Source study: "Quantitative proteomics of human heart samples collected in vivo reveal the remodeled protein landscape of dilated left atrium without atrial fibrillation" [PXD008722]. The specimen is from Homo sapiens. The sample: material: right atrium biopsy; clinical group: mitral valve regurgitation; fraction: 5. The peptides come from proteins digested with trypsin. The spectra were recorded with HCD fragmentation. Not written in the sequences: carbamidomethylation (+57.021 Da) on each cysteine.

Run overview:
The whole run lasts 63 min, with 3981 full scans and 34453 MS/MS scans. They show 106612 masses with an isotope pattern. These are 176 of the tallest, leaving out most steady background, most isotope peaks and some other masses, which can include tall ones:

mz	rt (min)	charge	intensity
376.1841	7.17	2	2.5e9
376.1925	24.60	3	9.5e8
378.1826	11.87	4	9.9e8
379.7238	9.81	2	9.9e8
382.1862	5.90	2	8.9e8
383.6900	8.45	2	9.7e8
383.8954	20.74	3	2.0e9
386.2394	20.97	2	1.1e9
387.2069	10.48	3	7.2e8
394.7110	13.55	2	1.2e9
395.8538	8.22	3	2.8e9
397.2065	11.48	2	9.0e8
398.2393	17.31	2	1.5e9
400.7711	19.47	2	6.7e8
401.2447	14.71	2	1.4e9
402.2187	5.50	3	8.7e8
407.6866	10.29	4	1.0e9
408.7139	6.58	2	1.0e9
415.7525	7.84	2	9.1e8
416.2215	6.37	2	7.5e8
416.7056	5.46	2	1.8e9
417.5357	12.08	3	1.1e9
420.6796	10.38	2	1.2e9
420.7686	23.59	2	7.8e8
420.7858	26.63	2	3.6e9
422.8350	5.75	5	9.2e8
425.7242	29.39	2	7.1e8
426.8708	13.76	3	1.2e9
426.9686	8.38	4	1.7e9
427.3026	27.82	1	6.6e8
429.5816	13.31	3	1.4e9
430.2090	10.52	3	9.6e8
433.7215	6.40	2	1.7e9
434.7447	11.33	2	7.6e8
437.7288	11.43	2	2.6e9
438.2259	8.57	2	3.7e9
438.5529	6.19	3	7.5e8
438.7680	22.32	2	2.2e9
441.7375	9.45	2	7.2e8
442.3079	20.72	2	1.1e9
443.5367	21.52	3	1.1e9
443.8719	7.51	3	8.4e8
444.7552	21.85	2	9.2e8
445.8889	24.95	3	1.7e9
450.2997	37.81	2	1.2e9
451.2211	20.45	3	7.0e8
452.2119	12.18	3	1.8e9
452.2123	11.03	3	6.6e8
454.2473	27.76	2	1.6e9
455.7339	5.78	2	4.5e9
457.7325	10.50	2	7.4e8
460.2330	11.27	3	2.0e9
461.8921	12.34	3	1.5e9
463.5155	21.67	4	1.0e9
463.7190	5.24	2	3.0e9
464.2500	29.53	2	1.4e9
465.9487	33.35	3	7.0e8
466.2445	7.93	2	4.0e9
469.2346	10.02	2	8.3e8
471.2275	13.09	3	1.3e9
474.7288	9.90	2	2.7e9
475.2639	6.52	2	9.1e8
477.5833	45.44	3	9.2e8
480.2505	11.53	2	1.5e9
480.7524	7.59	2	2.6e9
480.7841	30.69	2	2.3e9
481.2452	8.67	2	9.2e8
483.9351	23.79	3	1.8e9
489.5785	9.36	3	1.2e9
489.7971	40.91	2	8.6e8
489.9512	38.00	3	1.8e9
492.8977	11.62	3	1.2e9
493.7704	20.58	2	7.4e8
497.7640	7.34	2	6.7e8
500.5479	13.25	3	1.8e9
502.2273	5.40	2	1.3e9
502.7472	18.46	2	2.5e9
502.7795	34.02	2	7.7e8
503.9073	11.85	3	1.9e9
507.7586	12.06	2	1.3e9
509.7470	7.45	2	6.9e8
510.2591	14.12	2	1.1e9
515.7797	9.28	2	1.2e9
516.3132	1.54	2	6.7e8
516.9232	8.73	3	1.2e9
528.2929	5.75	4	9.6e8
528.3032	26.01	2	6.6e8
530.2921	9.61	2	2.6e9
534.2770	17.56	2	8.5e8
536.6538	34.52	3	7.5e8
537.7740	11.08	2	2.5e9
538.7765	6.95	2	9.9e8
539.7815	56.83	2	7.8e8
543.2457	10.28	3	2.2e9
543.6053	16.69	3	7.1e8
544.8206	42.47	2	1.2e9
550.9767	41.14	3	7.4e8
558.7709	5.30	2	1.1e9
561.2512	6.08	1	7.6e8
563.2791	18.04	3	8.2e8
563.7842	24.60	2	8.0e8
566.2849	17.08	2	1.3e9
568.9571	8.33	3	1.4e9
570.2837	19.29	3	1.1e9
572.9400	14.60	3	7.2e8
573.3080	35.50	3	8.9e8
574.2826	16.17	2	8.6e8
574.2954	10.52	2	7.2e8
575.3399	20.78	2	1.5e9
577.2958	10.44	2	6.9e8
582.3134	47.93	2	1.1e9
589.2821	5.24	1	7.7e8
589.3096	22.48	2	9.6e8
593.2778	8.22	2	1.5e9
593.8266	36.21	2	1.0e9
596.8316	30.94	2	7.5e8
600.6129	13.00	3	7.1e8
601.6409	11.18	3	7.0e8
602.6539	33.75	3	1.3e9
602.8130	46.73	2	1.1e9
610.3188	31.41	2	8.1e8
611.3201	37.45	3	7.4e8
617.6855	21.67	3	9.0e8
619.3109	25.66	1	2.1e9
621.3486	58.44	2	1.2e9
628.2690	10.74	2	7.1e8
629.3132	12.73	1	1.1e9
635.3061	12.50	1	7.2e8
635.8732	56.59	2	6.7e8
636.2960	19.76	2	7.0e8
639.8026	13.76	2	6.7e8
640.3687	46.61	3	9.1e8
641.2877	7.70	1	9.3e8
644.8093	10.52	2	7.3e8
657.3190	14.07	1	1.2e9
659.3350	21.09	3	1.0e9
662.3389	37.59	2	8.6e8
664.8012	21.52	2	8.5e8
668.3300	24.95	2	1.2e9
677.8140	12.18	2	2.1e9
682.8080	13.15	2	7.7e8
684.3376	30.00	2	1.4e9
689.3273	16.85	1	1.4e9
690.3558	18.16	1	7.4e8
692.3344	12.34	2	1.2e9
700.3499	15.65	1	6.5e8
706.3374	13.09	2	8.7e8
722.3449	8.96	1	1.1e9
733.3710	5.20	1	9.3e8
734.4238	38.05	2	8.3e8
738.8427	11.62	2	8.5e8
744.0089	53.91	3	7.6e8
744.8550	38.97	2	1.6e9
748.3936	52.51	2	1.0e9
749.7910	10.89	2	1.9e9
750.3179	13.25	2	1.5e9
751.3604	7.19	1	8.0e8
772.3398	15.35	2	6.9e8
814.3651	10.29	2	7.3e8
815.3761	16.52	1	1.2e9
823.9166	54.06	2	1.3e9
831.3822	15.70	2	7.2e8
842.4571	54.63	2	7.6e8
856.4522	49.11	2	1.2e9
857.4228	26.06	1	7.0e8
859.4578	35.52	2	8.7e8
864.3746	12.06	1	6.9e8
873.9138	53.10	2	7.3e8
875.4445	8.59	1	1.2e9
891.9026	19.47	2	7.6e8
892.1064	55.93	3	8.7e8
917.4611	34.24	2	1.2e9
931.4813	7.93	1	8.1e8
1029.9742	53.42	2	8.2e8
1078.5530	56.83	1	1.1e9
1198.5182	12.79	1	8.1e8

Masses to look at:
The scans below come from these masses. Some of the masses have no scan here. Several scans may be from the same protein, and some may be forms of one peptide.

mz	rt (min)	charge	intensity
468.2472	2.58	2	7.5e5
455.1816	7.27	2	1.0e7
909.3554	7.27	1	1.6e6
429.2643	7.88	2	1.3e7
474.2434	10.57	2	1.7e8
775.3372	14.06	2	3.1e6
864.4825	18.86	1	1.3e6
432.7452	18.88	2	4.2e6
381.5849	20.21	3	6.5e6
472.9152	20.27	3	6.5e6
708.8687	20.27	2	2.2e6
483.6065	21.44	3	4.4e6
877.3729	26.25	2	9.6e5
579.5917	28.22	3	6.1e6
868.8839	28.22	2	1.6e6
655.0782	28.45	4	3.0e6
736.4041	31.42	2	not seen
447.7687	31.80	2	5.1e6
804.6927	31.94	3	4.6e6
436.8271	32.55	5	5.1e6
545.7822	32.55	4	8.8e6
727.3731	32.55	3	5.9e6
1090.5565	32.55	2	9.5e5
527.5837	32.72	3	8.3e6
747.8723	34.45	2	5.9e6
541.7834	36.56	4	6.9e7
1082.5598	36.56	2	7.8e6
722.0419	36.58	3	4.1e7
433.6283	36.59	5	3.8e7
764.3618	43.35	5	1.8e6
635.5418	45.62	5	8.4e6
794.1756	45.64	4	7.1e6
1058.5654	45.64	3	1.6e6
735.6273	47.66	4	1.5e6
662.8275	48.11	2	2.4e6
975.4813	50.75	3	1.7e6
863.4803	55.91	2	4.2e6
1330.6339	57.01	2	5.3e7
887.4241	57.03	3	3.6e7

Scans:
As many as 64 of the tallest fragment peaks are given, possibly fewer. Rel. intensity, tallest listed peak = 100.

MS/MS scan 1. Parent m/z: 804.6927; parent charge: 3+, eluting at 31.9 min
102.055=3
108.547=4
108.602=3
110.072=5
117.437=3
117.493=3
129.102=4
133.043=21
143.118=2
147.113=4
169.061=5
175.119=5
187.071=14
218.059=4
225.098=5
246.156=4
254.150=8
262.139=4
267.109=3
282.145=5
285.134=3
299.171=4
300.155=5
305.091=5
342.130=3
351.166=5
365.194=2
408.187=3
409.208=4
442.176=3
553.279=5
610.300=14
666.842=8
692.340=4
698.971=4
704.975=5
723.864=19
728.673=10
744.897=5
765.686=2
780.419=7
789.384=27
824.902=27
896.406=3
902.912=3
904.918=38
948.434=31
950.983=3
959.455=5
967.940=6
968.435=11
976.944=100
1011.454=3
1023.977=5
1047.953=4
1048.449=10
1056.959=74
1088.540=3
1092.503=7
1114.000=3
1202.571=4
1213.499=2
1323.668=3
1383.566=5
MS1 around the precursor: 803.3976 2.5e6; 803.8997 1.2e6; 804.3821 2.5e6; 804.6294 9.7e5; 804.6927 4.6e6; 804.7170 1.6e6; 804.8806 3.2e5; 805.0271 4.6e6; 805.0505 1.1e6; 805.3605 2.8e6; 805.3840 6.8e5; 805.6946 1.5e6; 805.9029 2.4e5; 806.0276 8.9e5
Fragment annotation: y1 = 175.119, y10²⁺ = 553.279, y11²⁺ = 610.300, y12²⁺ = 666.842, y13²⁺ = 723.864, y14²⁺ = 789.384, y15²⁺ = 824.902, y16²⁺ = 904.918, y17²⁺ = 948.434, y18²⁺ = 976.944, y19²⁺ = 1056.959, y19³⁺ = 704.975, b2 = 187.071, b3 = 300.155, y11-NH3 = 1202.571, y16-NH3²⁺ = 896.406, y18-H2O²⁺ = 967.940, y18-NH3²⁺ = 968.435, y19-H2O²⁺ = 1047.953, y19-NH3²⁺ = 1048.449, b2-H2O = 169.061, b3-H2O = 282.145, b4-H2O = 442.176, a1 = 102.055, CG internal = 218.059, CGS internal = 305.091, immonium C(cam) = 133.043
Peptide call: EGICGSCAMNINGGNTLACTRR
Est. probability: 99%
From: Succinate dehydrogenase [ubiquinone] iron-sulfur subunit, mitochondrial (SDHB, P21912)

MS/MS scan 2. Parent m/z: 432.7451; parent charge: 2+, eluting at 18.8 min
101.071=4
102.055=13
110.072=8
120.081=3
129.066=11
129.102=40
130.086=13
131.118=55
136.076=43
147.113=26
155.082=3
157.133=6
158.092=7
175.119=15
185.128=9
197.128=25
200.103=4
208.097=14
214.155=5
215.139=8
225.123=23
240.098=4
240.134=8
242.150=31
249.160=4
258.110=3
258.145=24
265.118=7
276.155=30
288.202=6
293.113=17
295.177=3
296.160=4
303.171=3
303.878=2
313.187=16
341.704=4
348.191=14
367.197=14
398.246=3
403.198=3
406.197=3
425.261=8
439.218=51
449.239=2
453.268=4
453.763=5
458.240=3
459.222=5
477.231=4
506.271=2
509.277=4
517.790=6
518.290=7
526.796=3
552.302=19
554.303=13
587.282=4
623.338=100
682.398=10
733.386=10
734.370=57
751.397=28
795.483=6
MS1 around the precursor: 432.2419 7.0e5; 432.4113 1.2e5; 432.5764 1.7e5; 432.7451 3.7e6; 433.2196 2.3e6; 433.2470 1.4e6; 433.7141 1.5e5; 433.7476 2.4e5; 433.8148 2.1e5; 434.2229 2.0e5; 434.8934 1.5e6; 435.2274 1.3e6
Fragment annotation: y1 = 147.113, y2 = 276.155, y3 = 439.218, y4 = 552.302, y5 = 623.338, y6 = 751.397, b2 = 242.150, b3 = 313.187, y1-H2O = 129.102, y1-NH3 = 130.086, y2-H2O = 258.145, y5-H2O²⁺ = 303.171, y6-H2O = 733.386, y6-NH3 = 734.370, y6-H2O²⁺ = 367.197, b2-NH3 = 225.123, b3-H2O = 295.177, b3-NH3 = 296.160, a2 = 214.155, AL-CO internal = 157.133, AL internal = 185.128, QA internal = 200.103, YE-CO internal = 265.118, YE internal = 293.113, ALY internal = 348.191, LYE internal = 406.197, ALYE internal = 477.231, immonium Q = 101.071, immonium E = 102.055, immonium Y = 136.076
Peptide call: LQALYEK
Est. probability: 90%
From: L-2-hydroxyglutarate dehydrogenase, mitochondrial (L2HGDH, Q9H9P8)

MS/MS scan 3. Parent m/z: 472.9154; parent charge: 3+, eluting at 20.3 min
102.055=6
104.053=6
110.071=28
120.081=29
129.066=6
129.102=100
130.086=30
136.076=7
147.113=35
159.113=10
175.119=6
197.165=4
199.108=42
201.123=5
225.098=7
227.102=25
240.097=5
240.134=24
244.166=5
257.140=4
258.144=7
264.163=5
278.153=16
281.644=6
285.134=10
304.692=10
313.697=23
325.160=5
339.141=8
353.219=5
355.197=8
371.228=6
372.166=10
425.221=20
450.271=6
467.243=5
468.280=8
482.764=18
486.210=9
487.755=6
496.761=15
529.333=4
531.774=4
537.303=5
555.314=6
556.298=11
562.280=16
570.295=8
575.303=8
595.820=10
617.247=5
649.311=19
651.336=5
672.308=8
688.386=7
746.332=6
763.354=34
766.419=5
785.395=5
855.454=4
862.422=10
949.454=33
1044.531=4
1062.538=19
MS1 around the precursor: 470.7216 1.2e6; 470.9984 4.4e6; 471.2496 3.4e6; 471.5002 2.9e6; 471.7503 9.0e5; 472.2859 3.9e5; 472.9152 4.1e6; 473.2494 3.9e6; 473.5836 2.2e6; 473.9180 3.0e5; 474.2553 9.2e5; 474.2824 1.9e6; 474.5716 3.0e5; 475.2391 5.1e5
Fragment annotation: y1 = 147.113, y2 = 278.153, y3 = 425.221, y4 = 562.280, y4²⁺ = 281.644, y5 = 649.311, y5²⁺ = 325.160, y6 = 763.354, y7 = 862.422, y8 = 949.454, y9 = 1062.538, y9²⁺ = 531.774, y10²⁺ = 595.820, b2 = 227.102, b3 = 355.197, b4 = 468.280, b5 = 555.314, b8 = 855.454, b9²⁺ = 496.761, b10²⁺ = 570.295, y1-H2O = 129.102, y1-NH3 = 130.086, y6-NH3 = 746.332, y9-H2O = 1044.531, y11-H2O²⁺ = 651.336, b4-H2O = 450.271, b5-H2O = 537.303, b9-H2O²⁺ = 487.755, a2 = 199.108, prec-NH3³⁺ = 467.243, LS internal = 201.123, SH internal = 225.098, EK-H2O internal = 240.134, HF-CO internal = 257.140, EK internal = 258.144, HF internal = 285.134, NSH internal = 339.141, EKL-H2O internal = 353.219, EKL internal = 371.228, SHF internal = 372.166, NSHF internal = 486.210, immonium E = 102.055, immonium M = 104.053, immonium H = 110.071, immonium F = 120.081
Peptide call: PEKLSVNSHFMK
Est. probability: 99%
From: Acyl carrier protein, mitochondrial (NDUFAB1, O14561)

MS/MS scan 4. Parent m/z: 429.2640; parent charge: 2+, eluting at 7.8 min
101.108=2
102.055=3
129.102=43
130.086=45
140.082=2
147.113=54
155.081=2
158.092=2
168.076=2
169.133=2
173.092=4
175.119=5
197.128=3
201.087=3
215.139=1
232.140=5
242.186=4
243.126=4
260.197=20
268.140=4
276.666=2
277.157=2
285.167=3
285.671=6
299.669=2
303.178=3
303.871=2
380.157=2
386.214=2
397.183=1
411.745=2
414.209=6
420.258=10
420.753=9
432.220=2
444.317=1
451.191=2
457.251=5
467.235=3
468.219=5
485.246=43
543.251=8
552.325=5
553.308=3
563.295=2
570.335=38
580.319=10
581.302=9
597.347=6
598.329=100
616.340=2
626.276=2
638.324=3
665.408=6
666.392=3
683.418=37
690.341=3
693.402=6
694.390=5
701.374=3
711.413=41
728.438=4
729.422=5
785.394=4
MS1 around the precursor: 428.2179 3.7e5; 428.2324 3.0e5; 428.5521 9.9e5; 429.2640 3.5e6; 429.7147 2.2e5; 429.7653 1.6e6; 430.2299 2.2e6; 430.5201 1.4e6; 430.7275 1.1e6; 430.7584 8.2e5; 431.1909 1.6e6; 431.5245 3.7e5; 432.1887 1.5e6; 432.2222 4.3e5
Fragment annotation: y1 = 147.113, y2 = 260.197, y4 = 444.317, b2 = 285.167, b3 = 414.209, b4 = 485.246, b4²⁺ = 243.126, b5 = 598.329, b5²⁺ = 299.669, b6 = 711.413, y1-H2O = 129.102, y1-NH3 = 130.086, y2-H2O = 242.186, b2-NH3 = 268.140, b3-NH3 = 397.183, b4-H2O = 467.235, b4-NH3 = 468.219, b5-H2O = 580.319, b5-NH3 = 581.302, b6-H2O = 693.402, b6-NH3 = 694.390, a3 = 386.214, a4 = 457.251, a5 = 570.335, a6 = 683.418, prec-H2O²⁺ = 420.258, prec-NH3²⁺ = 420.753, EA-CO internal = 173.092, EA internal = 201.087, immonium K = 101.108, immonium E = 102.055
Peptide call: QREAILK
Est. probability: 99%
From: Outer mitochondrial transmembrane helix translocase (ATAD1, Q8NBU5)

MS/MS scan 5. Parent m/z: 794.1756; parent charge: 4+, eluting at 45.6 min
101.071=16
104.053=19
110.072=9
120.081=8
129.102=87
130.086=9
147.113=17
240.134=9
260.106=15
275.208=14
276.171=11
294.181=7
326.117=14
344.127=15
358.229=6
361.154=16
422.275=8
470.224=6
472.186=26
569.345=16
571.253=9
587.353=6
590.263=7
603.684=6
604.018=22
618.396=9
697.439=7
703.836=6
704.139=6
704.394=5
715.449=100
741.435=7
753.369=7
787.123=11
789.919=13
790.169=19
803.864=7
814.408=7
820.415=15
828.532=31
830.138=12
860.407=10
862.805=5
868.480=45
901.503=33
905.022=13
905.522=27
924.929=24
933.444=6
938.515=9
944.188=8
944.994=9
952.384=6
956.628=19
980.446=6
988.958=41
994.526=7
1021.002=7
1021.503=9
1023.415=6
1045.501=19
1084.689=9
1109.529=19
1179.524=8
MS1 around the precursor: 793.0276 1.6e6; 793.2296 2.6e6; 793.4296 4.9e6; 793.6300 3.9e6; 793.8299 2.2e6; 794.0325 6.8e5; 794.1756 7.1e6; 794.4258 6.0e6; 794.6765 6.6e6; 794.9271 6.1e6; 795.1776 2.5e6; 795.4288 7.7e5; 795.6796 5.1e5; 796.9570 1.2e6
Fragment annotation: y1 = 147.113, y2 = 275.208, y3 = 422.275, y5 = 618.396, y6 = 715.449, y6²⁺ = 358.229, y7 = 828.532, y8 = 956.628, y9 = 1084.689, y19³⁺ = 741.435, y20³⁺ = 787.123, y21³⁺ = 830.138, y22³⁺ = 868.480, y23³⁺ = 901.503, y24³⁺ = 944.188, b3 = 344.127, b4 = 472.186, b5 = 571.253, b8 = 952.384, b9 = 1023.415, b10 = 1179.524, b10²⁺ = 590.263, b14²⁺ = 803.864, b15²⁺ = 860.407, b16²⁺ = 924.929, b17²⁺ = 988.958, b18²⁺ = 1045.501, b19²⁺ = 1109.529, b21³⁺ = 820.415, y1-H2O = 129.102, y1-NH3 = 130.086, b3-H2O = 326.117, b17-NH3²⁺ = 980.446, prec-NH3⁴⁺ = 789.919, MQ internal = 260.106, FK internal = 276.171, PPV internal = 294.181, TMQ internal = 361.154, PPVFK internal = 569.345, immonium Q = 101.071, immonium M = 104.053, immonium H = 110.072, immonium F = 120.081, prec-NH3⁴⁺ iso1 = 790.169
Peptide call: [Gln->pyro-Glu]-QTMQVDEHARPQTTLEQLQKLPPVFKK
Est. probability: 99%
From: 3-ketoacyl-CoA thiolase, mitochondrial (ACAA2, P42765)

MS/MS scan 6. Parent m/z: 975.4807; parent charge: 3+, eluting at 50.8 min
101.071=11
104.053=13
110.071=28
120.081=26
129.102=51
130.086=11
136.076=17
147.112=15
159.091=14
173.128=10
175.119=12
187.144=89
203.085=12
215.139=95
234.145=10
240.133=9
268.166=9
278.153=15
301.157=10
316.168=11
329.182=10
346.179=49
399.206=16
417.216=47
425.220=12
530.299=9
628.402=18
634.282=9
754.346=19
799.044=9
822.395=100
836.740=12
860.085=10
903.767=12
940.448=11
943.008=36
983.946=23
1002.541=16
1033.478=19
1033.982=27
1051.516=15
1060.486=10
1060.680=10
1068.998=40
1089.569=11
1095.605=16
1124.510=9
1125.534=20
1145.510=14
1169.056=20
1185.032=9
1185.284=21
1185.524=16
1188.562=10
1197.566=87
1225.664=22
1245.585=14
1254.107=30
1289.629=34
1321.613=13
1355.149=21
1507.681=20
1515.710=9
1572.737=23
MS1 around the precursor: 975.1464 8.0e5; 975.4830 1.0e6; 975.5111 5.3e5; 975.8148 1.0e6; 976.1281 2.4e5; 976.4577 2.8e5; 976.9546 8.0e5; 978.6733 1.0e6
Fragment annotation: y1 = 147.112, y2 = 278.153, y3 = 425.220, y6 = 822.395, y12 = 1507.681, y12²⁺ = 754.346, y16²⁺ = 983.946, y17²⁺ = 1033.478, y18²⁺ = 1068.998, y19²⁺ = 1125.534, y20²⁺ = 1169.056, y21²⁺ = 1197.566, y22²⁺ = 1254.107, y23²⁺ = 1289.629, y23³⁺ = 860.085, y24²⁺ = 1355.149, y24³⁺ = 903.767, b2 = 215.139, b3 = 346.179, b4 = 417.216, b5 = 530.299, b20²⁺ = 1051.516, y1-H2O = 129.102, y1-NH3 = 130.086, y18-NH3²⁺ = 1060.486, y21-H2O²⁺ = 1188.562, y22-NH3²⁺ = 1245.585, b4-H2O = 399.206, a2 = 187.144, MA internal = 203.085, LMA internal = 316.168, ALGS internal = 329.182, immonium M = 104.053, immonium H = 110.071, immonium F = 120.081, immonium Y = 136.076, immonium W = 159.091, y17²⁺ iso1 = 1033.982
Peptide call: TLMALGSLAVTKN[Deamidated]DGHYRGDPNWFMK with an M+1 precursor
Est. probability: 90%
From: Transgelin (TAGLN, Q01995)

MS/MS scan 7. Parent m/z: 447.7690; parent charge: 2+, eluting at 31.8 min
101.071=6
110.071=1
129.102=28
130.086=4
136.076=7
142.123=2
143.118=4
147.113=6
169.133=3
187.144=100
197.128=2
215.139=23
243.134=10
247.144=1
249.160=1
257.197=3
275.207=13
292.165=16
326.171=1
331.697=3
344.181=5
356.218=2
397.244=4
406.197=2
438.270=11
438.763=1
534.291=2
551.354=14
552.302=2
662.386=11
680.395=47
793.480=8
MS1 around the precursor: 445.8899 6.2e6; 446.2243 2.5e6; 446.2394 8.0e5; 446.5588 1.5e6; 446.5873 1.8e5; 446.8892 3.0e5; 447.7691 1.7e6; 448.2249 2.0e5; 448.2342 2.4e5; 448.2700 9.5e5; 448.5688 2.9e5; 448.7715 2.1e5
Fragment annotation: y1 = 147.113, y2 = 275.207, y4 = 551.354, y5 = 680.395, y6 = 793.480, y6²⁺ = 397.244, b2 = 215.139, b3 = 344.181, y1-H2O = 129.102, y1-NH3 = 130.086, y2-H2O = 257.197, y5-H2O = 662.386, y5-H2O²⁺ = 331.697, b2-H2O = 197.128, b3-H2O = 326.171, a2 = 187.144, prec-H2O²⁺ = 438.763, LE internal = 243.134, LEY internal = 406.197, EYIK internal = 534.291, immonium Y = 136.076
Peptide call: TLEYIKK
Est. probability: 98%
From: VPS35 endosomal protein-sorting factor-like (VPS35L, Q7Z3J2)

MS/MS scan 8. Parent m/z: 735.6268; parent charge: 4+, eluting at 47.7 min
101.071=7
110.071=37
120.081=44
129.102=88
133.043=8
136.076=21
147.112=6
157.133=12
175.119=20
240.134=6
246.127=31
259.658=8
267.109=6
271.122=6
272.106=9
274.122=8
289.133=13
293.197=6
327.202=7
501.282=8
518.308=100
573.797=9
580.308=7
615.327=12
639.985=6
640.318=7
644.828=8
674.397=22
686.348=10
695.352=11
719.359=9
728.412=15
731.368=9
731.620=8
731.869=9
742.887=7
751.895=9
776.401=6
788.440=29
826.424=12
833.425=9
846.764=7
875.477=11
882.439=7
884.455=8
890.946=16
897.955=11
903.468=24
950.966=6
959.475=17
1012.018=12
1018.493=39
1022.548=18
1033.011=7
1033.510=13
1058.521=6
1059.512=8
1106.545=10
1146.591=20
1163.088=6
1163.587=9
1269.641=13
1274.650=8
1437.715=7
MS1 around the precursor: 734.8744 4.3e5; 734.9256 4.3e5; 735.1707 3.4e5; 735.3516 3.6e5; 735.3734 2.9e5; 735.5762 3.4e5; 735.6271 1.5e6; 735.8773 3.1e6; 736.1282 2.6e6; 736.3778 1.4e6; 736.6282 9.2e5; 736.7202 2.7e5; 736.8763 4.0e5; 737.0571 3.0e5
Fragment annotation: y1 = 175.119, y4 = 518.308, y4²⁺ = 259.658, y6 = 674.397, y7 = 788.440, y8 = 903.468, y9 = 1018.493, y10 = 1146.591, y10²⁺ = 573.797, y11 = 1274.650, y12 = 1437.715, y12²⁺ = 719.359, y14²⁺ = 826.424, y15²⁺ = 890.946, y16²⁺ = 959.475, y16³⁺ = 639.985, y17²⁺ = 1033.011, y18²⁺ = 1106.545, y19²⁺ = 1163.088, y22²⁺ = 1269.641, y22³⁺ = 846.764, y23³⁺ = 884.455, b2 = 289.133, b6 = 615.327, b7 = 728.412, b8 = 875.477, b9 = 1022.548, b10²⁺ = 580.308, b11²⁺ = 644.828, b12²⁺ = 695.352, b13²⁺ = 751.895, b14²⁺ = 833.425, y4-NH3 = 501.282, y15-NH3²⁺ = 882.439, y16-NH3²⁺ = 950.966, b2-H2O = 271.122, b2-NH3 = 272.106, b12-H2O²⁺ = 686.348, b13-H2O²⁺ = 742.887, prec-NH3⁴⁺ = 731.368, CI-CO internal = 246.127, HE internal = 267.109, CI internal = 274.122, IGGV internal = 327.202, immonium Q = 101.071, immonium H = 110.071, immonium F = 120.081, immonium C(cam) = 133.043, immonium Y = 136.076, y16³⁺ iso1 = 640.318, prec-NH3⁴⁺ iso1 = 731.620, prec-NH3⁴⁺ iso2 = 731.869, y17²⁺ iso1 = 1033.510, y19²⁺ iso1 = 1163.587
Peptide call: KCIGGVIFFHETLYQKDDNGVPFVR
Est. probability: 99%
From: Fructose-bisphosphate aldolase C (ALDOC, P09972)

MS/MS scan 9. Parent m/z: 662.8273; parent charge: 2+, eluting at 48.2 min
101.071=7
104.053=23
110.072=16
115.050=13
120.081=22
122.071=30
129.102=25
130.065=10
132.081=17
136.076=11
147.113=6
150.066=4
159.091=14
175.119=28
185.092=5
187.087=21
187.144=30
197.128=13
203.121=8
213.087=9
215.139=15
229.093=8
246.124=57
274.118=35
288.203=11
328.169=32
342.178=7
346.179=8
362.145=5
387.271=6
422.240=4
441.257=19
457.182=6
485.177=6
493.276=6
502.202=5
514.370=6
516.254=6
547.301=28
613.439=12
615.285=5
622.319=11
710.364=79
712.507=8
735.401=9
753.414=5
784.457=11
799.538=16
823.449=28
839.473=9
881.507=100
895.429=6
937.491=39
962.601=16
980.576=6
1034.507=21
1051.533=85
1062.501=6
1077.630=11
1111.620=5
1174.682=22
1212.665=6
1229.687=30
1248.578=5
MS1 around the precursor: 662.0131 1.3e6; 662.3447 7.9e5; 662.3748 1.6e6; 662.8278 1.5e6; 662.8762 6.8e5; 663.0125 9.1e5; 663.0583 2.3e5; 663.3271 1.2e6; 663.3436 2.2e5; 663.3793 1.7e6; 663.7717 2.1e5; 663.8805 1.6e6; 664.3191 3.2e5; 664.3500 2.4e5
Fragment annotation: y1 = 175.119, y2 = 288.203, y3 = 387.271, y4 = 547.301, y5 = 710.364, y6 = 823.449, y7 = 937.491, y8 = 1051.533, b2 = 274.118, b4 = 502.202, b5 = 615.285, y8-NH3 = 1034.507, b4-NH3 = 485.177, a2 = 246.124, NN internal = 229.093, NNL internal = 342.178, immonium Y = 136.076, immonium W = 159.091
Peptide call: SWNNLYCVLR
Est. probability: 99%
From: Isoform 2 of Spectrin beta chain, erythrocytic (SPTB, P11277-2)
Apparently also in the isolation window: LTMVPPNIAELK, 2+, precursor 663.38. Ions: y1 = 147.113, b2 = 215.139, b3 = 346.179, y7 = 784.457, y8 = 881.507, y9 = 980.576, y10 = 1111.620, y11 = 1212.665

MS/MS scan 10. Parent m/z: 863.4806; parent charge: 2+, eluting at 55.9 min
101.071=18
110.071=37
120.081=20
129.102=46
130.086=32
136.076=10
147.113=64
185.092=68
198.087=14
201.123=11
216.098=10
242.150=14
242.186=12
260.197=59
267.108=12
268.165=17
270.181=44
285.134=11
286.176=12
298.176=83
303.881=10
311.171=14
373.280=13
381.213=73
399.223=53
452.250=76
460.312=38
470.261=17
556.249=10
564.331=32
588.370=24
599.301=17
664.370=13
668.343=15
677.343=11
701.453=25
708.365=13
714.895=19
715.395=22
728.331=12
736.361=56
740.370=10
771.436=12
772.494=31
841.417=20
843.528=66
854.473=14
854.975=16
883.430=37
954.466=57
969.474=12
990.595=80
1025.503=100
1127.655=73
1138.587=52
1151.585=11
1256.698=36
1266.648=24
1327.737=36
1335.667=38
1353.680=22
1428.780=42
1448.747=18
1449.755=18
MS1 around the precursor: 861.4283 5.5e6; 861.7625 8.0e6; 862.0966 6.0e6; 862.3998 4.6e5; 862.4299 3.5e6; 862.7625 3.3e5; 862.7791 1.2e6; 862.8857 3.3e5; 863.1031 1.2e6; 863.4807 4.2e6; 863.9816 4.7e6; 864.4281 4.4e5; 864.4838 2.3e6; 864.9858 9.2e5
Fragment annotation: y1 = 147.113, y2 = 260.197, y3 = 373.280, y4 = 460.312, y5 = 588.370, y6 = 701.453, y7 = 772.494, y8 = 843.528, y9 = 990.595, y10 = 1127.655, y10²⁺ = 564.331, y11 = 1256.698, y12 = 1327.737, y12²⁺ = 664.370, y13 = 1428.780, y13²⁺ = 714.895, y14²⁺ = 771.436, b2 = 185.092, b3 = 298.176, b4 = 399.223, b5 = 470.261, b6 = 599.301, b7 = 736.361, b8 = 883.430, b9 = 954.466, b10 = 1025.503, b11 = 1138.587, b12 = 1266.648, b13 = 1353.680, b13²⁺ = 677.343, y1-H2O = 129.102, y1-NH3 = 130.086, y2-H2O = 242.186, b4-H2O = 381.213, b5-H2O = 452.250, b13-H2O = 1335.667, b13-H2O²⁺ = 668.343, b14-H2O = 1448.747, a3 = 270.181, a7 = 708.365, prec-H2O²⁺ = 854.473, QS-H2O internal = 198.087, SL internal = 201.123, QS internal = 216.098, LQ internal = 242.150, EH internal = 267.108, ALT-H2O internal = 268.165, HF internal = 285.134, ALT internal = 286.176, immonium Q = 101.071, immonium H = 110.071, immonium F = 120.081, y13²⁺ iso1 = 715.395, prec-H2O²⁺ iso1 = 854.975, b14-H2O iso1 = 1449.755
Peptide call: [Acetyl]-AALTAEHFAALQSLLK
Est. probability: 99%
From: COMM domain-containing protein 9 (COMMD9, Q9P000)

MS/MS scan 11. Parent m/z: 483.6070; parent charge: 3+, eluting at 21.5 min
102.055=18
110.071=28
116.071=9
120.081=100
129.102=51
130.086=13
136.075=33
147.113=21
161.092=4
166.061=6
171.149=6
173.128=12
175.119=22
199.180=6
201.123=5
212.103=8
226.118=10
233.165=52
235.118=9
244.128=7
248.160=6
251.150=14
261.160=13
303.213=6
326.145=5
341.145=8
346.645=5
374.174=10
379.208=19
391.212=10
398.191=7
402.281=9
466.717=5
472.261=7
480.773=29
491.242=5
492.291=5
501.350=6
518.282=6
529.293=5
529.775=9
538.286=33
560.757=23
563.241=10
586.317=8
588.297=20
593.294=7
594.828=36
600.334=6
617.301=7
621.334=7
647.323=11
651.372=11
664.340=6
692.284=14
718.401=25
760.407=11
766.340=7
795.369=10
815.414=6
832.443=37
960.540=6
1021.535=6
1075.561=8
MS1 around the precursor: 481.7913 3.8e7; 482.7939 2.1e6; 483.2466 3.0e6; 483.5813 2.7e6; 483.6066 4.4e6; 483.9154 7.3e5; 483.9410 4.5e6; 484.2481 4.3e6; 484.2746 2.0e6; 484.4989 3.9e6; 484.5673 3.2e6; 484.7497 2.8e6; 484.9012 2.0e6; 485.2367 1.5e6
Fragment annotation: y1 = 175.119, y2 = 303.213, y3 = 402.281, y4 = 501.350, y6 = 718.401, y7 = 832.443, y8 = 960.540, y8²⁺ = 480.773, y9 = 1075.561, y9²⁺ = 538.286, y10²⁺ = 594.828, y11²⁺ = 651.372, b2 = 261.160, y7-NH3 = 815.414, y8-NH3²⁺ = 472.261, y9-NH3²⁺ = 529.775, y10-NH3²⁺ = 586.317, b5-NH3 = 600.334, a2 = 233.165, DK internal = 244.128, immonium F = 120.081
Peptide call: FLIDKNGCVVKR
Est. probability: 99%
From: Phospholipid hydroperoxide glutathione peroxidase GPX4 (GPX4, P36969)

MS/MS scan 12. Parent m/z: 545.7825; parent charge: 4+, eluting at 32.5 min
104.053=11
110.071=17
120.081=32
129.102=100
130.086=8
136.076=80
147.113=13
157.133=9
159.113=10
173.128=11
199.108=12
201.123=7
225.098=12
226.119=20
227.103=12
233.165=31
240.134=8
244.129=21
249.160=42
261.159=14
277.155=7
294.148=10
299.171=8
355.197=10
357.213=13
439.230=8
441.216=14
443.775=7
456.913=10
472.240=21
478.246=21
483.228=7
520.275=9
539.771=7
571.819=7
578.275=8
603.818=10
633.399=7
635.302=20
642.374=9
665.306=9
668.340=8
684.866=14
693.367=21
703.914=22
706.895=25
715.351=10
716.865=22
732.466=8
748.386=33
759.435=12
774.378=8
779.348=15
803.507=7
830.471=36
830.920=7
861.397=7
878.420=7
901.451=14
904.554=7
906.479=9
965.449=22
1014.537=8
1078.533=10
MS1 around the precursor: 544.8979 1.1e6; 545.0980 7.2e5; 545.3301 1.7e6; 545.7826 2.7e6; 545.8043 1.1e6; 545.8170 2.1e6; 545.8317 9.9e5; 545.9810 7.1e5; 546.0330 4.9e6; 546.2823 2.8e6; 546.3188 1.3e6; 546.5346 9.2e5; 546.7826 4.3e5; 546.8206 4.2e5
Fragment annotation: y1 = 147.113, y2 = 294.148, y3 = 441.216, y4 = 578.275, y5 = 665.306, y6 = 779.348, y7 = 878.420, y8 = 965.449, y8²⁺ = 483.228, y9 = 1078.533, y9²⁺ = 539.771, y10²⁺ = 603.818, y11²⁺ = 668.340, y12²⁺ = 716.865, y12³⁺ = 478.246, y13²⁺ = 774.378, y14²⁺ = 830.920, b2 = 277.155, b4 = 520.275, b6 = 748.386, y1-H2O = 129.102, y1-NH3 = 130.086, y6-CH4SO = 715.351, y7-NH3 = 861.397, y8-CH4SO = 901.451, y9-CH4SO = 1014.537, y10-CH4SO²⁺ = 571.819, y12-CH4SO²⁺ = 684.866, a2 = 249.160, LS-CO internal = 173.128, PE-CO internal = 199.108, LS internal = 201.123, SH internal = 225.098, PE internal = 227.103, DK internal = 244.129, PEK internal = 355.197, DKI internal = 357.213, DKID internal = 472.240, immonium M = 104.053, immonium H = 110.071, immonium F = 120.081, immonium Y = 136.076
Peptide call: LYDKIDPEKLSVNSHFM[Oxidation]K
Est. probability: 99%
From: Acyl carrier protein, mitochondrial (NDUFAB1, O14561)

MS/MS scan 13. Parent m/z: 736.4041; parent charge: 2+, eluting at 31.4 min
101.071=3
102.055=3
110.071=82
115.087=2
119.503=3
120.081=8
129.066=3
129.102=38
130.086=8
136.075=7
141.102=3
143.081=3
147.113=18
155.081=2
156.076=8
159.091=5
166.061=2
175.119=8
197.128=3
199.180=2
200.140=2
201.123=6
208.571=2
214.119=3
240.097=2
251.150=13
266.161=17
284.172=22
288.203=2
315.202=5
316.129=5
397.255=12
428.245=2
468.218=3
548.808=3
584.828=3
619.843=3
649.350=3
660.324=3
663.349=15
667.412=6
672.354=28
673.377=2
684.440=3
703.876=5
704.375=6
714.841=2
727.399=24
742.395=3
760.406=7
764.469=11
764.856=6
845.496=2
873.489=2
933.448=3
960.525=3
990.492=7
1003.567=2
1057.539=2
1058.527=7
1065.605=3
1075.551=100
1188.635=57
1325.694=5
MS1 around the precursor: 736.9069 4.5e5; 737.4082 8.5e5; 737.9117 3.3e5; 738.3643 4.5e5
Fragment annotation: y1 = 147.113, y2 = 284.172, y3 = 397.255, b6 = 673.377, b7 = 760.406, b8 = 873.489, b9 = 960.525, b10 = 1075.551, b11 = 1188.635, b12 = 1325.694, b12²⁺ = 663.349, y1-H2O = 129.102, y1-NH3 = 130.086, y2-H2O = 266.161, y12-H2O²⁺ = 649.350, b7-H2O = 742.395, b8-H2O²⁺ = 428.245, b10-H2O = 1057.539, b10-NH3 = 1058.527, a8 = 845.496, prec-H2O²⁺ = 727.399, SL internal = 201.123, LH internal = 251.150, immonium H = 110.071, immonium F = 120.081
Peptide call: RLANFASLSDLHK
Est. probability: 99%
From: Acyl-coenzyme A diphosphatase NUDT19 (NUDT19, A8MXV4)

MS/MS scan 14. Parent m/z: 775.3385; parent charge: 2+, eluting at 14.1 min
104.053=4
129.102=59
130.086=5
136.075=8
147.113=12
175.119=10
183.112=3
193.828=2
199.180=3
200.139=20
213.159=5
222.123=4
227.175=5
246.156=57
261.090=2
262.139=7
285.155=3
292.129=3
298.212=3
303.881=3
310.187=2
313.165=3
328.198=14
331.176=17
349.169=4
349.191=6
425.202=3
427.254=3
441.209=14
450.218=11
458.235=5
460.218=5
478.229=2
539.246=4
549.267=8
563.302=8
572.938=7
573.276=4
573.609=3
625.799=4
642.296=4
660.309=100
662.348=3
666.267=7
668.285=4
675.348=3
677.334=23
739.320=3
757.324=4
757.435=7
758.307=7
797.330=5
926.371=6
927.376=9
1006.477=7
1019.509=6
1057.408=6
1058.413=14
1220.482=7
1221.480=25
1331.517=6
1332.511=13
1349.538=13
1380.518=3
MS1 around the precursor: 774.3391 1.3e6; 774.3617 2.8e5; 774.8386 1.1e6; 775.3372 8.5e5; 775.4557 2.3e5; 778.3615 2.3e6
Fragment annotation: y1 = 147.113, y2 = 262.139, y3 = 425.202, y4 = 539.246, y5 = 668.285, y6 = 797.330, y7 = 926.371, y8 = 1057.408, y9 = 1220.482, b2 = 200.139, b3 = 328.198, y1-H2O = 129.102, y1-NH3 = 130.086, y10-NH3 = 1331.517, b2-NH3 = 183.112, b3-H2O = 310.187, immonium M = 104.053, immonium Y = 136.075, y7 iso1 = 927.376, y8 iso1 = 1058.413, y9 iso1 = 1221.480, y10-NH3 iso1 = 1332.511
Peptide call: AKQYMEEENYDK with an M+2 precursor
Est. probability: 99%
From: Mitochondrial import receptor subunit TOM70 (TOMM70, O94826)

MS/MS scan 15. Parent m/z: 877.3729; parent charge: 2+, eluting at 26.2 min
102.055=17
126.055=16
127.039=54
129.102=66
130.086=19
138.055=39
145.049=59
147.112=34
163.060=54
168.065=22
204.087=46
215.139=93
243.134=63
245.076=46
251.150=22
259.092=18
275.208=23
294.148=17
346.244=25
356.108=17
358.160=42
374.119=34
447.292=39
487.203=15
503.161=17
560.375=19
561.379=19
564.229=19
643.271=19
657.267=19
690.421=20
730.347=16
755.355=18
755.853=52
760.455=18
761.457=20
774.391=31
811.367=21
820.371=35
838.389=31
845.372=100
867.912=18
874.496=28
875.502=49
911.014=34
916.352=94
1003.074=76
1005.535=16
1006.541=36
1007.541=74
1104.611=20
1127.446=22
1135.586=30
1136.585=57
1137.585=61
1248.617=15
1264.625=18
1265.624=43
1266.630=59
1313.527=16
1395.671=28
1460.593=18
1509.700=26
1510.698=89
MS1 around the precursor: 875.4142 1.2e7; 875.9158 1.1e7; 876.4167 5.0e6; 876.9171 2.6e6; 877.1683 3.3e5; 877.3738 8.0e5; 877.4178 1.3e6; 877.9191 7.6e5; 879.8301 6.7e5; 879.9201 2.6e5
Fragment annotation: y1 = 147.112, y2 = 294.148, y6 = 838.389, b8 = 916.352, b10 = 1127.446, b10²⁺ = 564.229, b11 = 1313.527, b11²⁺ = 657.267, b12 = 1460.593, y1-H2O = 129.102, y1-NH3 = 130.086, y6-CH4SO = 774.391, prec-CH4SO²⁺ = 845.372
Peptide call: N[Deamidated]DGHYRGDPNWFM[Oxidation]K
Est. probability: 70%
Close rivals: none of these 30%
From: Transgelin (TAGLN, Q01995), if the peptide is right

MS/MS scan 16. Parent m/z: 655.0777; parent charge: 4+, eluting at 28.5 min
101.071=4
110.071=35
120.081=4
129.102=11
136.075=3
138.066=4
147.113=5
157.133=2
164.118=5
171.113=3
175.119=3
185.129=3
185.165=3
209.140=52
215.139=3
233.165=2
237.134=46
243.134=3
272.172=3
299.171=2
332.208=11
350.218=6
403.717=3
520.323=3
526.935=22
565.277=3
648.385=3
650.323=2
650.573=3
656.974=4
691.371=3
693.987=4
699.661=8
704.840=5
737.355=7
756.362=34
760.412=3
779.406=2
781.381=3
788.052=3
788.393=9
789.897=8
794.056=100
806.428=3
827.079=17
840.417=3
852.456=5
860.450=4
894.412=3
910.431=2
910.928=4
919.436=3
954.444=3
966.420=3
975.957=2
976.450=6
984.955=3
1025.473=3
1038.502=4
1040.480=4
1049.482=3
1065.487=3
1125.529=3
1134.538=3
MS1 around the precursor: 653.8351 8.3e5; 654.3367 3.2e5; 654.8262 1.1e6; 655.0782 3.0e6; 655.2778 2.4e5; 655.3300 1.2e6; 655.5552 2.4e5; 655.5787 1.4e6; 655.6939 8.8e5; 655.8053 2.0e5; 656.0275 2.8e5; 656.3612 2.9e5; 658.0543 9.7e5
Fragment annotation: y1 = 175.119, y2 = 272.172, y7 = 806.428, y7²⁺ = 403.717, y14²⁺ = 704.840, y20²⁺ = 1049.482, y22²⁺ = 1134.538, b2 = 237.134, b3 = 350.218, b5 = 520.323, b6 = 648.385, y20-H2O²⁺ = 1040.480, y22-H2O²⁺ = 1125.529, b3-H2O = 332.208, a2 = 209.140, prec-H2O⁴⁺ = 650.573, GLQ internal = 299.171, immonium Q = 101.071, immonium H = 110.071, immonium Y = 136.075
Peptide call: HVIGLQM[Oxidation]GSNRGASQAGMTGYGRPR
Est. probability: 85%
Close rivals: none of these 15%
From: Transgelin (TAGLN, Q01995)

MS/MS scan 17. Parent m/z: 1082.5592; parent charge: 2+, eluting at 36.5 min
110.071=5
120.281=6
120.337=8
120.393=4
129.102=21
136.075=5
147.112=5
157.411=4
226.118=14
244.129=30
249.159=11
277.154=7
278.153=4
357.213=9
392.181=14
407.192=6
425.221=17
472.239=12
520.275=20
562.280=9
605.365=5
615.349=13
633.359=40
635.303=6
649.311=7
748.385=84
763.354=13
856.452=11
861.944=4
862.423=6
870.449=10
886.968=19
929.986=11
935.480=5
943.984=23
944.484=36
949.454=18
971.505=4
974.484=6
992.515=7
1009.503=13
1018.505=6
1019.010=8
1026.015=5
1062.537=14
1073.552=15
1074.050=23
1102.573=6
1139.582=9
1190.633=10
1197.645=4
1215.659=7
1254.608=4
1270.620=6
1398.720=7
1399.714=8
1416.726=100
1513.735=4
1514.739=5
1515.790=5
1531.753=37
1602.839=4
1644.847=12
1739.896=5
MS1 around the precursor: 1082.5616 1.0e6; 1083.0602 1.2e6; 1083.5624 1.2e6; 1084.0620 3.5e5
Compared with scan 12, this peptide measures about 16.00 Da lighter. The peaks in common include that scan's b2, b4, b6 and y1. Moved by the same mass: that scan's y2 to 278.153, y3 to 425.221, y4 to 562.280, y5 to 649.311, y6 to 763.354.
Fragment annotation: y1 = 147.112, y2 = 278.153, y3 = 425.221, y4 = 562.280, y5 = 649.311, y6 = 763.354, y7 = 862.423, y8 = 949.454, y9 = 1062.537, y10 = 1190.633, y12 = 1416.726, y13 = 1531.753, y14 = 1644.847, y15²⁺ = 886.968, y16²⁺ = 944.484, y17²⁺ = 1026.015, b2 = 277.154, b3 = 392.181, b4 = 520.275, b5 = 633.359, b6 = 748.385, b8 = 974.484, b9 = 1102.573, b10 = 1215.659, b13 = 1515.790, b14 = 1602.839, b15 = 1739.896, b15²⁺ = 870.449, b16²⁺ = 943.984, b17²⁺ = 1009.503, y1-H2O = 129.102, y12-H2O = 1398.720, y13-H2O = 1513.735, y13-NH3 = 1514.739, b5-H2O = 615.349, b10-H2O = 1197.645, b15-NH3²⁺ = 861.944, a2 = 249.159, a5 = 605.365, prec-H2O²⁺ = 1073.552, prec-NH3²⁺ = 1074.050, DK internal = 244.129, DKI internal = 357.213, YDK internal = 407.192, DKID internal = 472.239, immonium H = 110.071, immonium Y = 136.075, y12-H2O iso1 = 1399.714
Peptide call: LYDKIDPEKLSVNSHFMK
Est. probability: 99%
From: Acyl carrier protein, mitochondrial (NDUFAB1, O14561)

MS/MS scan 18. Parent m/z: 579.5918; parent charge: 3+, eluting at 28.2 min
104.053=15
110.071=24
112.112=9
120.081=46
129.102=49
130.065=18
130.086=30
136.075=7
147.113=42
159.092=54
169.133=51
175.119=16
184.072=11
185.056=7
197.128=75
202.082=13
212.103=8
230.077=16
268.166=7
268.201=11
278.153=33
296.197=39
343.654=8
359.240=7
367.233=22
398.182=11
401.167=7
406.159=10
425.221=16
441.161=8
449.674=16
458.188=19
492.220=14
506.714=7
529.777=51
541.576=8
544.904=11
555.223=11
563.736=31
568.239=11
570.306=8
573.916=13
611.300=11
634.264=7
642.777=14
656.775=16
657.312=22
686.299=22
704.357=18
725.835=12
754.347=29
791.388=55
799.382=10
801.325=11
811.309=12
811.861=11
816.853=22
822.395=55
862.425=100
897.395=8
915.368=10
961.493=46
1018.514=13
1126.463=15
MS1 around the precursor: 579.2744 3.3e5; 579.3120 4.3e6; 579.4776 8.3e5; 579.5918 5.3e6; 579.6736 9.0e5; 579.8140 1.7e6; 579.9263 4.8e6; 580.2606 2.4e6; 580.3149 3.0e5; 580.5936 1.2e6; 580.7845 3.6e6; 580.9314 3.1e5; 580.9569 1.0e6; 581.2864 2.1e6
Fragment annotation: y1 = 147.113, y2 = 278.153, y3 = 425.221, y4 = 611.300, y6 = 822.395, y10²⁺ = 657.312, y11²⁺ = 725.835, y12²⁺ = 754.347, y13²⁺ = 811.861, y13³⁺ = 541.576, b2 = 230.077, b8 = 915.368, b8²⁺ = 458.188, b9²⁺ = 506.714, b10 = 1126.463, b10²⁺ = 563.736, b11²⁺ = 656.775, y1-H2O = 129.102, y1-NH3 = 130.086, b8-NH3²⁺ = 449.674, b10-NH3²⁺ = 555.223, a2 = 202.082, prec-NH3³⁺ = 573.916, PN internal = 212.103, PNW internal = 398.182, YRGD internal = 492.220, immonium M = 104.053, immonium H = 110.071, immonium F = 120.081, immonium Y = 136.075, immonium W = 159.092
Peptide call: NDGHYRGDPNWFMK
Est. probability: 99%
From: Transgelin (TAGLN, Q01995)

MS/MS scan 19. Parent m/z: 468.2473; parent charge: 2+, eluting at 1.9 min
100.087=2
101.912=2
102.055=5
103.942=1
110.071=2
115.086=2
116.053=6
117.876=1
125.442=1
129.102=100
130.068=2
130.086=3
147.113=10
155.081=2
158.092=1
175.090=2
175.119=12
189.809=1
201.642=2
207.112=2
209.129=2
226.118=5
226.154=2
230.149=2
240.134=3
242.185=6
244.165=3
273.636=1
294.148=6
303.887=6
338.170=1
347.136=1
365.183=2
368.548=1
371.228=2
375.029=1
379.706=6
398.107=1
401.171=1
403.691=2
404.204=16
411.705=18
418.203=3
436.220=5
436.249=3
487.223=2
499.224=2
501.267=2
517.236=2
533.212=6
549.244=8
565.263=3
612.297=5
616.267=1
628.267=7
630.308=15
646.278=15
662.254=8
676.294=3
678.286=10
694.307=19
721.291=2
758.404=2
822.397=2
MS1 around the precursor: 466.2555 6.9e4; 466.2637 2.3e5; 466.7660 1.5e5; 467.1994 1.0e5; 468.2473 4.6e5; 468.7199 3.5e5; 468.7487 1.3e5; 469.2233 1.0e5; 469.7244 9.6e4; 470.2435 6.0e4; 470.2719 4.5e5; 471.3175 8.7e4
Fragment annotation: y1 = 147.113, y2 = 294.148, y3 = 365.183, y4 = 436.220, y5 = 565.263, y6 = 694.307, y7 = 822.397, y7²⁺ = 411.705, b2 = 242.185, b3 = 371.228, y1-H2O = 129.102, y1-NH3 = 130.086, y2-CH4SO = 230.149, y5-CH4SO = 501.267, y6-CH4SO = 630.308, y6-H2O = 676.294, y7-CH4SO = 758.404, y7-CH4SO²⁺ = 379.706, prec-CH4SO²⁺ = 436.249, immonium E = 102.055
Peptide call: LKEEAAM[Oxidation]K
Est. probability: 99%
From: Protein FAM162A (FAM162A, Q96A26)

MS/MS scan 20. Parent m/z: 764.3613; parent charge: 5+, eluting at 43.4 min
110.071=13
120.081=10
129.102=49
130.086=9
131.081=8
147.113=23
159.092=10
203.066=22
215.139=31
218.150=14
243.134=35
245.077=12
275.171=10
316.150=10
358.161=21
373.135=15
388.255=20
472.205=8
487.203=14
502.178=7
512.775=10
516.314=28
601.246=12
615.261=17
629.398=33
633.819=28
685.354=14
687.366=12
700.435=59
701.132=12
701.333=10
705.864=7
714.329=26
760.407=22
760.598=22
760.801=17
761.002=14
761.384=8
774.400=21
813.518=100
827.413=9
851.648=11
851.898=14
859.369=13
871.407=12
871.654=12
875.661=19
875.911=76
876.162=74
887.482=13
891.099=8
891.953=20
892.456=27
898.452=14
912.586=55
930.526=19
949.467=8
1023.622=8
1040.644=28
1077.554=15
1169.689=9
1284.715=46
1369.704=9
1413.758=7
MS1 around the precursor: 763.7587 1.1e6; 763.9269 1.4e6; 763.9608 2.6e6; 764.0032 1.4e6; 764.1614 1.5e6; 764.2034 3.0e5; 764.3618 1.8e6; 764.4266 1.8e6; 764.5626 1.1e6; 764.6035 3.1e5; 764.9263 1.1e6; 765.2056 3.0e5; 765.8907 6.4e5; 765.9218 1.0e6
Fragment annotation: y1 = 147.113, y2 = 218.150, y7 = 687.366, y8 = 774.400, y9 = 887.482, y10²⁺ = 512.775, y14²⁺ = 705.864, y17²⁺ = 891.953, y18²⁺ = 949.467, b2 = 203.066, b3 = 316.150, y1-H2O = 129.102, y1-NH3 = 130.086, y15-NH3²⁺ = 761.384, immonium H = 110.071, immonium F = 120.081, immonium W = 159.092, y17²⁺ iso1 = 892.456
Peptide call: SDLPGSDKDTEDGSAWKQDPFQESGLHLSPTAAEAK with an M+3 precursor
Est. probability: 90%
From: Na(+)/H(+) exchange regulatory cofactor NHE-RF2 (NHERF2, Q15599)

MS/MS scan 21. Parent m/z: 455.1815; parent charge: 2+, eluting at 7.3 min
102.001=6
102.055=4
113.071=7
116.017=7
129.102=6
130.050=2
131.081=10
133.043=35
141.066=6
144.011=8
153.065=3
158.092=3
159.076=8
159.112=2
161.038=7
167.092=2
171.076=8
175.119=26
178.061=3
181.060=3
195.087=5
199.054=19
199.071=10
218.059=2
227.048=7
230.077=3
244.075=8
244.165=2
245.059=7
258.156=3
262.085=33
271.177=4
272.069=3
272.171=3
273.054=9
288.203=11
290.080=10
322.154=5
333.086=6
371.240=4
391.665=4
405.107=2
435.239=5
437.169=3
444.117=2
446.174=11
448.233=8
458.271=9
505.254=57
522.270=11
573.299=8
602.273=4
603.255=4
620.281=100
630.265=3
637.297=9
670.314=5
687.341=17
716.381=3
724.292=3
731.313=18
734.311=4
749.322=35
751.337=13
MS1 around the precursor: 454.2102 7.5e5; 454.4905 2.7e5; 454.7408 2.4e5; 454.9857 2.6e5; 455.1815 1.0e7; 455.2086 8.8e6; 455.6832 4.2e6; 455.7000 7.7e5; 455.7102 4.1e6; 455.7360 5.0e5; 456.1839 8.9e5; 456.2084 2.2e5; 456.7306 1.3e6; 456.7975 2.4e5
Fragment annotation: y1 = 175.119, y2 = 288.203, y3 = 448.233, y4 = 505.254, y5 = 620.281, y6 = 749.322, b2 = 290.080, b3 = 405.107, y1-NH3 = 158.092, y2-NH3 = 271.177, y5-H2O = 602.273, y5-NH3 = 603.255, y6-H2O = 731.313, b2-H2O = 272.069, b4-H2O = 444.117, a1 = 133.043, a2 = 262.085, prec-H2O²⁺ = 446.174, GC internal = 218.059, DGC internal = 333.086, immonium E = 102.055
Peptide call: CEDGCIR
Est. probability: 99%
From: Glutaryl-CoA dehydrogenase, mitochondrial (GCDH, Q92947)

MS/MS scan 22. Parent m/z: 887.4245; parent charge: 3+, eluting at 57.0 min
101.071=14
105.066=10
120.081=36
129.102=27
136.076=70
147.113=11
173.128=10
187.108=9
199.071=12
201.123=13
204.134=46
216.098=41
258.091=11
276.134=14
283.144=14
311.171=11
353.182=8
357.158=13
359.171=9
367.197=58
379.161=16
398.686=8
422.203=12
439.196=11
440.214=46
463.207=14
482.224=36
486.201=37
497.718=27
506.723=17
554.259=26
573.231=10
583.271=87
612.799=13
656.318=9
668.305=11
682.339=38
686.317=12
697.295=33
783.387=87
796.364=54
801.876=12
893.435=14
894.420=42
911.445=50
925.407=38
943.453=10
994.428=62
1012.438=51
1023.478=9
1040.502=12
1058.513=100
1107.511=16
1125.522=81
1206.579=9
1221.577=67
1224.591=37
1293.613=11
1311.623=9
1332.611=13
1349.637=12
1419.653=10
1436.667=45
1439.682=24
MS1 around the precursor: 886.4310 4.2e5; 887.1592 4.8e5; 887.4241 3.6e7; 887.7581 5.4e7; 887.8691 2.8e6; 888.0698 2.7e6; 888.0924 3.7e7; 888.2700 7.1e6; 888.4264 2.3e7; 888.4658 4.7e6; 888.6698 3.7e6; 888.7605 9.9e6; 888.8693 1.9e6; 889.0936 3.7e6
Fragment annotation: y1 = 147.113, y2 = 204.134, y3 = 367.197, y4 = 482.224, y5 = 583.271, y6 = 682.339, y7 = 783.387, y8 = 911.445, y9 = 1058.513, y10 = 1221.577, y11 = 1349.637, y12 = 1436.667, b3 = 311.171, b4 = 440.214, b6 = 697.295, b7 = 796.364, b7²⁺ = 398.686, b8 = 925.407, b8²⁺ = 463.207, b9 = 1012.438, b9²⁺ = 506.723, b10 = 1125.522, b11 = 1224.591, b11²⁺ = 612.799, b12 = 1311.623, b12²⁺ = 656.318, b13 = 1439.682, b14²⁺ = 801.876, y1-H2O = 129.102, y2-NH3 = 187.108, y8-H2O = 893.435, y8-NH3 = 894.420, y9-H2O = 1040.502, y11-NH3 = 1332.611, y12-NH3 = 1419.653, b4-H2O = 422.203, b9-H2O = 994.428, b9-H2O²⁺ = 497.718, b10-H2O = 1107.511, b10-H2O²⁺ = 554.259, b11-H2O = 1206.579, b12-H2O = 1293.613, SL-CO internal = 173.128, SL internal = 201.123, SQ internal = 216.098, PC internal = 258.091, FQ internal = 276.134, PCV internal = 357.158, SQY internal = 379.161, QYF internal = 439.196, EPCV internal = 486.201, PCVES internal = 573.231, PCVESL internal = 686.317, immonium Q = 101.071, immonium F = 120.081, immonium Y = 136.076
Peptide call: [Gln->pyro-Glu]-QAKEPCVESLVSQYFQTVTDYGK
Est. probability: 99%
From: Apolipoprotein A-II (APOA2, P02652)

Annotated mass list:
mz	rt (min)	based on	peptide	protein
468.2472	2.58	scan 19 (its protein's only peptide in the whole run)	LKEEAAM[Oxidation]K	FAM162A (rests on one peptide)
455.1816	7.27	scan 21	CEDGCIR	GCDH
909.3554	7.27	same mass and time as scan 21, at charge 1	CEDGCIR	GCDH
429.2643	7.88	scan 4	QREAILK	ATAD1
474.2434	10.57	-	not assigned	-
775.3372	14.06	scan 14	AKQYMEEENYDK with an M+2 precursor	TOMM70
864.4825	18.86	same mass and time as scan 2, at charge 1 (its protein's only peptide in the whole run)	LQALYEK	L2HGDH (rests on one peptide)
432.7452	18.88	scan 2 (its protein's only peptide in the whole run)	LQALYEK	L2HGDH (rests on one peptide)
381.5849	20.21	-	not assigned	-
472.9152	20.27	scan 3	PEKLSVNSHFMK	NDUFAB1
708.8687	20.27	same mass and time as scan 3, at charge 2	PEKLSVNSHFMK	NDUFAB1
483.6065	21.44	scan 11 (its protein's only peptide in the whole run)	FLIDKNGCVVKR	GPX4 (rests on one peptide)
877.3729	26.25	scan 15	N[Deamidated]DGHYRGDPNWFM[Oxidation]K (uncertain)	TAGLN, if the peptide is right
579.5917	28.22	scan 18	NDGHYRGDPNWFMK	TAGLN
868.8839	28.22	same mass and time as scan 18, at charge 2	NDGHYRGDPNWFMK	TAGLN
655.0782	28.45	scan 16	HVIGLQM[Oxidation]GSNRGASQAGMTGYGRPR	TAGLN
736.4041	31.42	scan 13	RLANFASLSDLHK	NUDT19
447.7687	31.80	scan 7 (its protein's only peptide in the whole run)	TLEYIKK	VPS35L (rests on one peptide)
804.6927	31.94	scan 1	EGICGSCAMNINGGNTLACTRR	SDHB
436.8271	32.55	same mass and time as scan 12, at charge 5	LYDKIDPEKLSVNSHFM[Oxidation]K	NDUFAB1
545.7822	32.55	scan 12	LYDKIDPEKLSVNSHFM[Oxidation]K	NDUFAB1
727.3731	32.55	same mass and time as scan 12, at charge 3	LYDKIDPEKLSVNSHFM[Oxidation]K	NDUFAB1
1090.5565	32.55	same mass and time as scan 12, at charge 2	LYDKIDPEKLSVNSHFM[Oxidation]K	NDUFAB1
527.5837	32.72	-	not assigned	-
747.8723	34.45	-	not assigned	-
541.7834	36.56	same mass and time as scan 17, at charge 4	LYDKIDPEKLSVNSHFMK	NDUFAB1
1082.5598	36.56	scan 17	LYDKIDPEKLSVNSHFMK	NDUFAB1
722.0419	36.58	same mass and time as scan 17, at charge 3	LYDKIDPEKLSVNSHFMK	NDUFAB1
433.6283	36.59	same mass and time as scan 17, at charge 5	LYDKIDPEKLSVNSHFMK	NDUFAB1
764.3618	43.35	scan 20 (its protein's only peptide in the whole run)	SDLPGSDKDTEDGSAWKQDPFQESGLHLSPTAAEAK with an M+3 precursor	NHERF2 (rests on one peptide)
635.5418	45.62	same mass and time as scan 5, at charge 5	[Gln->pyro-Glu]-QTMQVDEHARPQTTLEQLQKLPPVFKK	ACAA2
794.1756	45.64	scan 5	[Gln->pyro-Glu]-QTMQVDEHARPQTTLEQLQKLPPVFKK	ACAA2
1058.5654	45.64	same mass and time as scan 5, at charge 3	[Gln->pyro-Glu]-QTMQVDEHARPQTTLEQLQKLPPVFKK	ACAA2
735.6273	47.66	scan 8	KCIGGVIFFHETLYQKDDNGVPFVR	ALDOC
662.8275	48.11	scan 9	SWNNLYCVLR	SPTB
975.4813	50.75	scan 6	TLMALGSLAVTKN[Deamidated]DGHYRGDPNWFMK with an M+1 precursor	TAGLN
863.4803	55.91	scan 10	[Acetyl]-AALTAEHFAALQSLLK	COMMD9
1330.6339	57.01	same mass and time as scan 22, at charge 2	[Gln->pyro-Glu]-QAKEPCVESLVSQYFQTVTDYGK	APOA2
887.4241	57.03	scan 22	[Gln->pyro-Glu]-QAKEPCVESLVSQYFQTVTDYGK	APOA2

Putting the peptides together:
- Scans 3, 12 and 17: 2 peptides of Acyl carrier protein, mitochondrial (NDUFAB1, O14561). These scans cover residues 89-106 of its 156 residues.
- Scans 6, 16 and 18: 3 peptides of Transgelin (TAGLN, Q01995). These scans cover residues 129-154 and 173-197 of its 201 residues. Scan 15 may belong here too.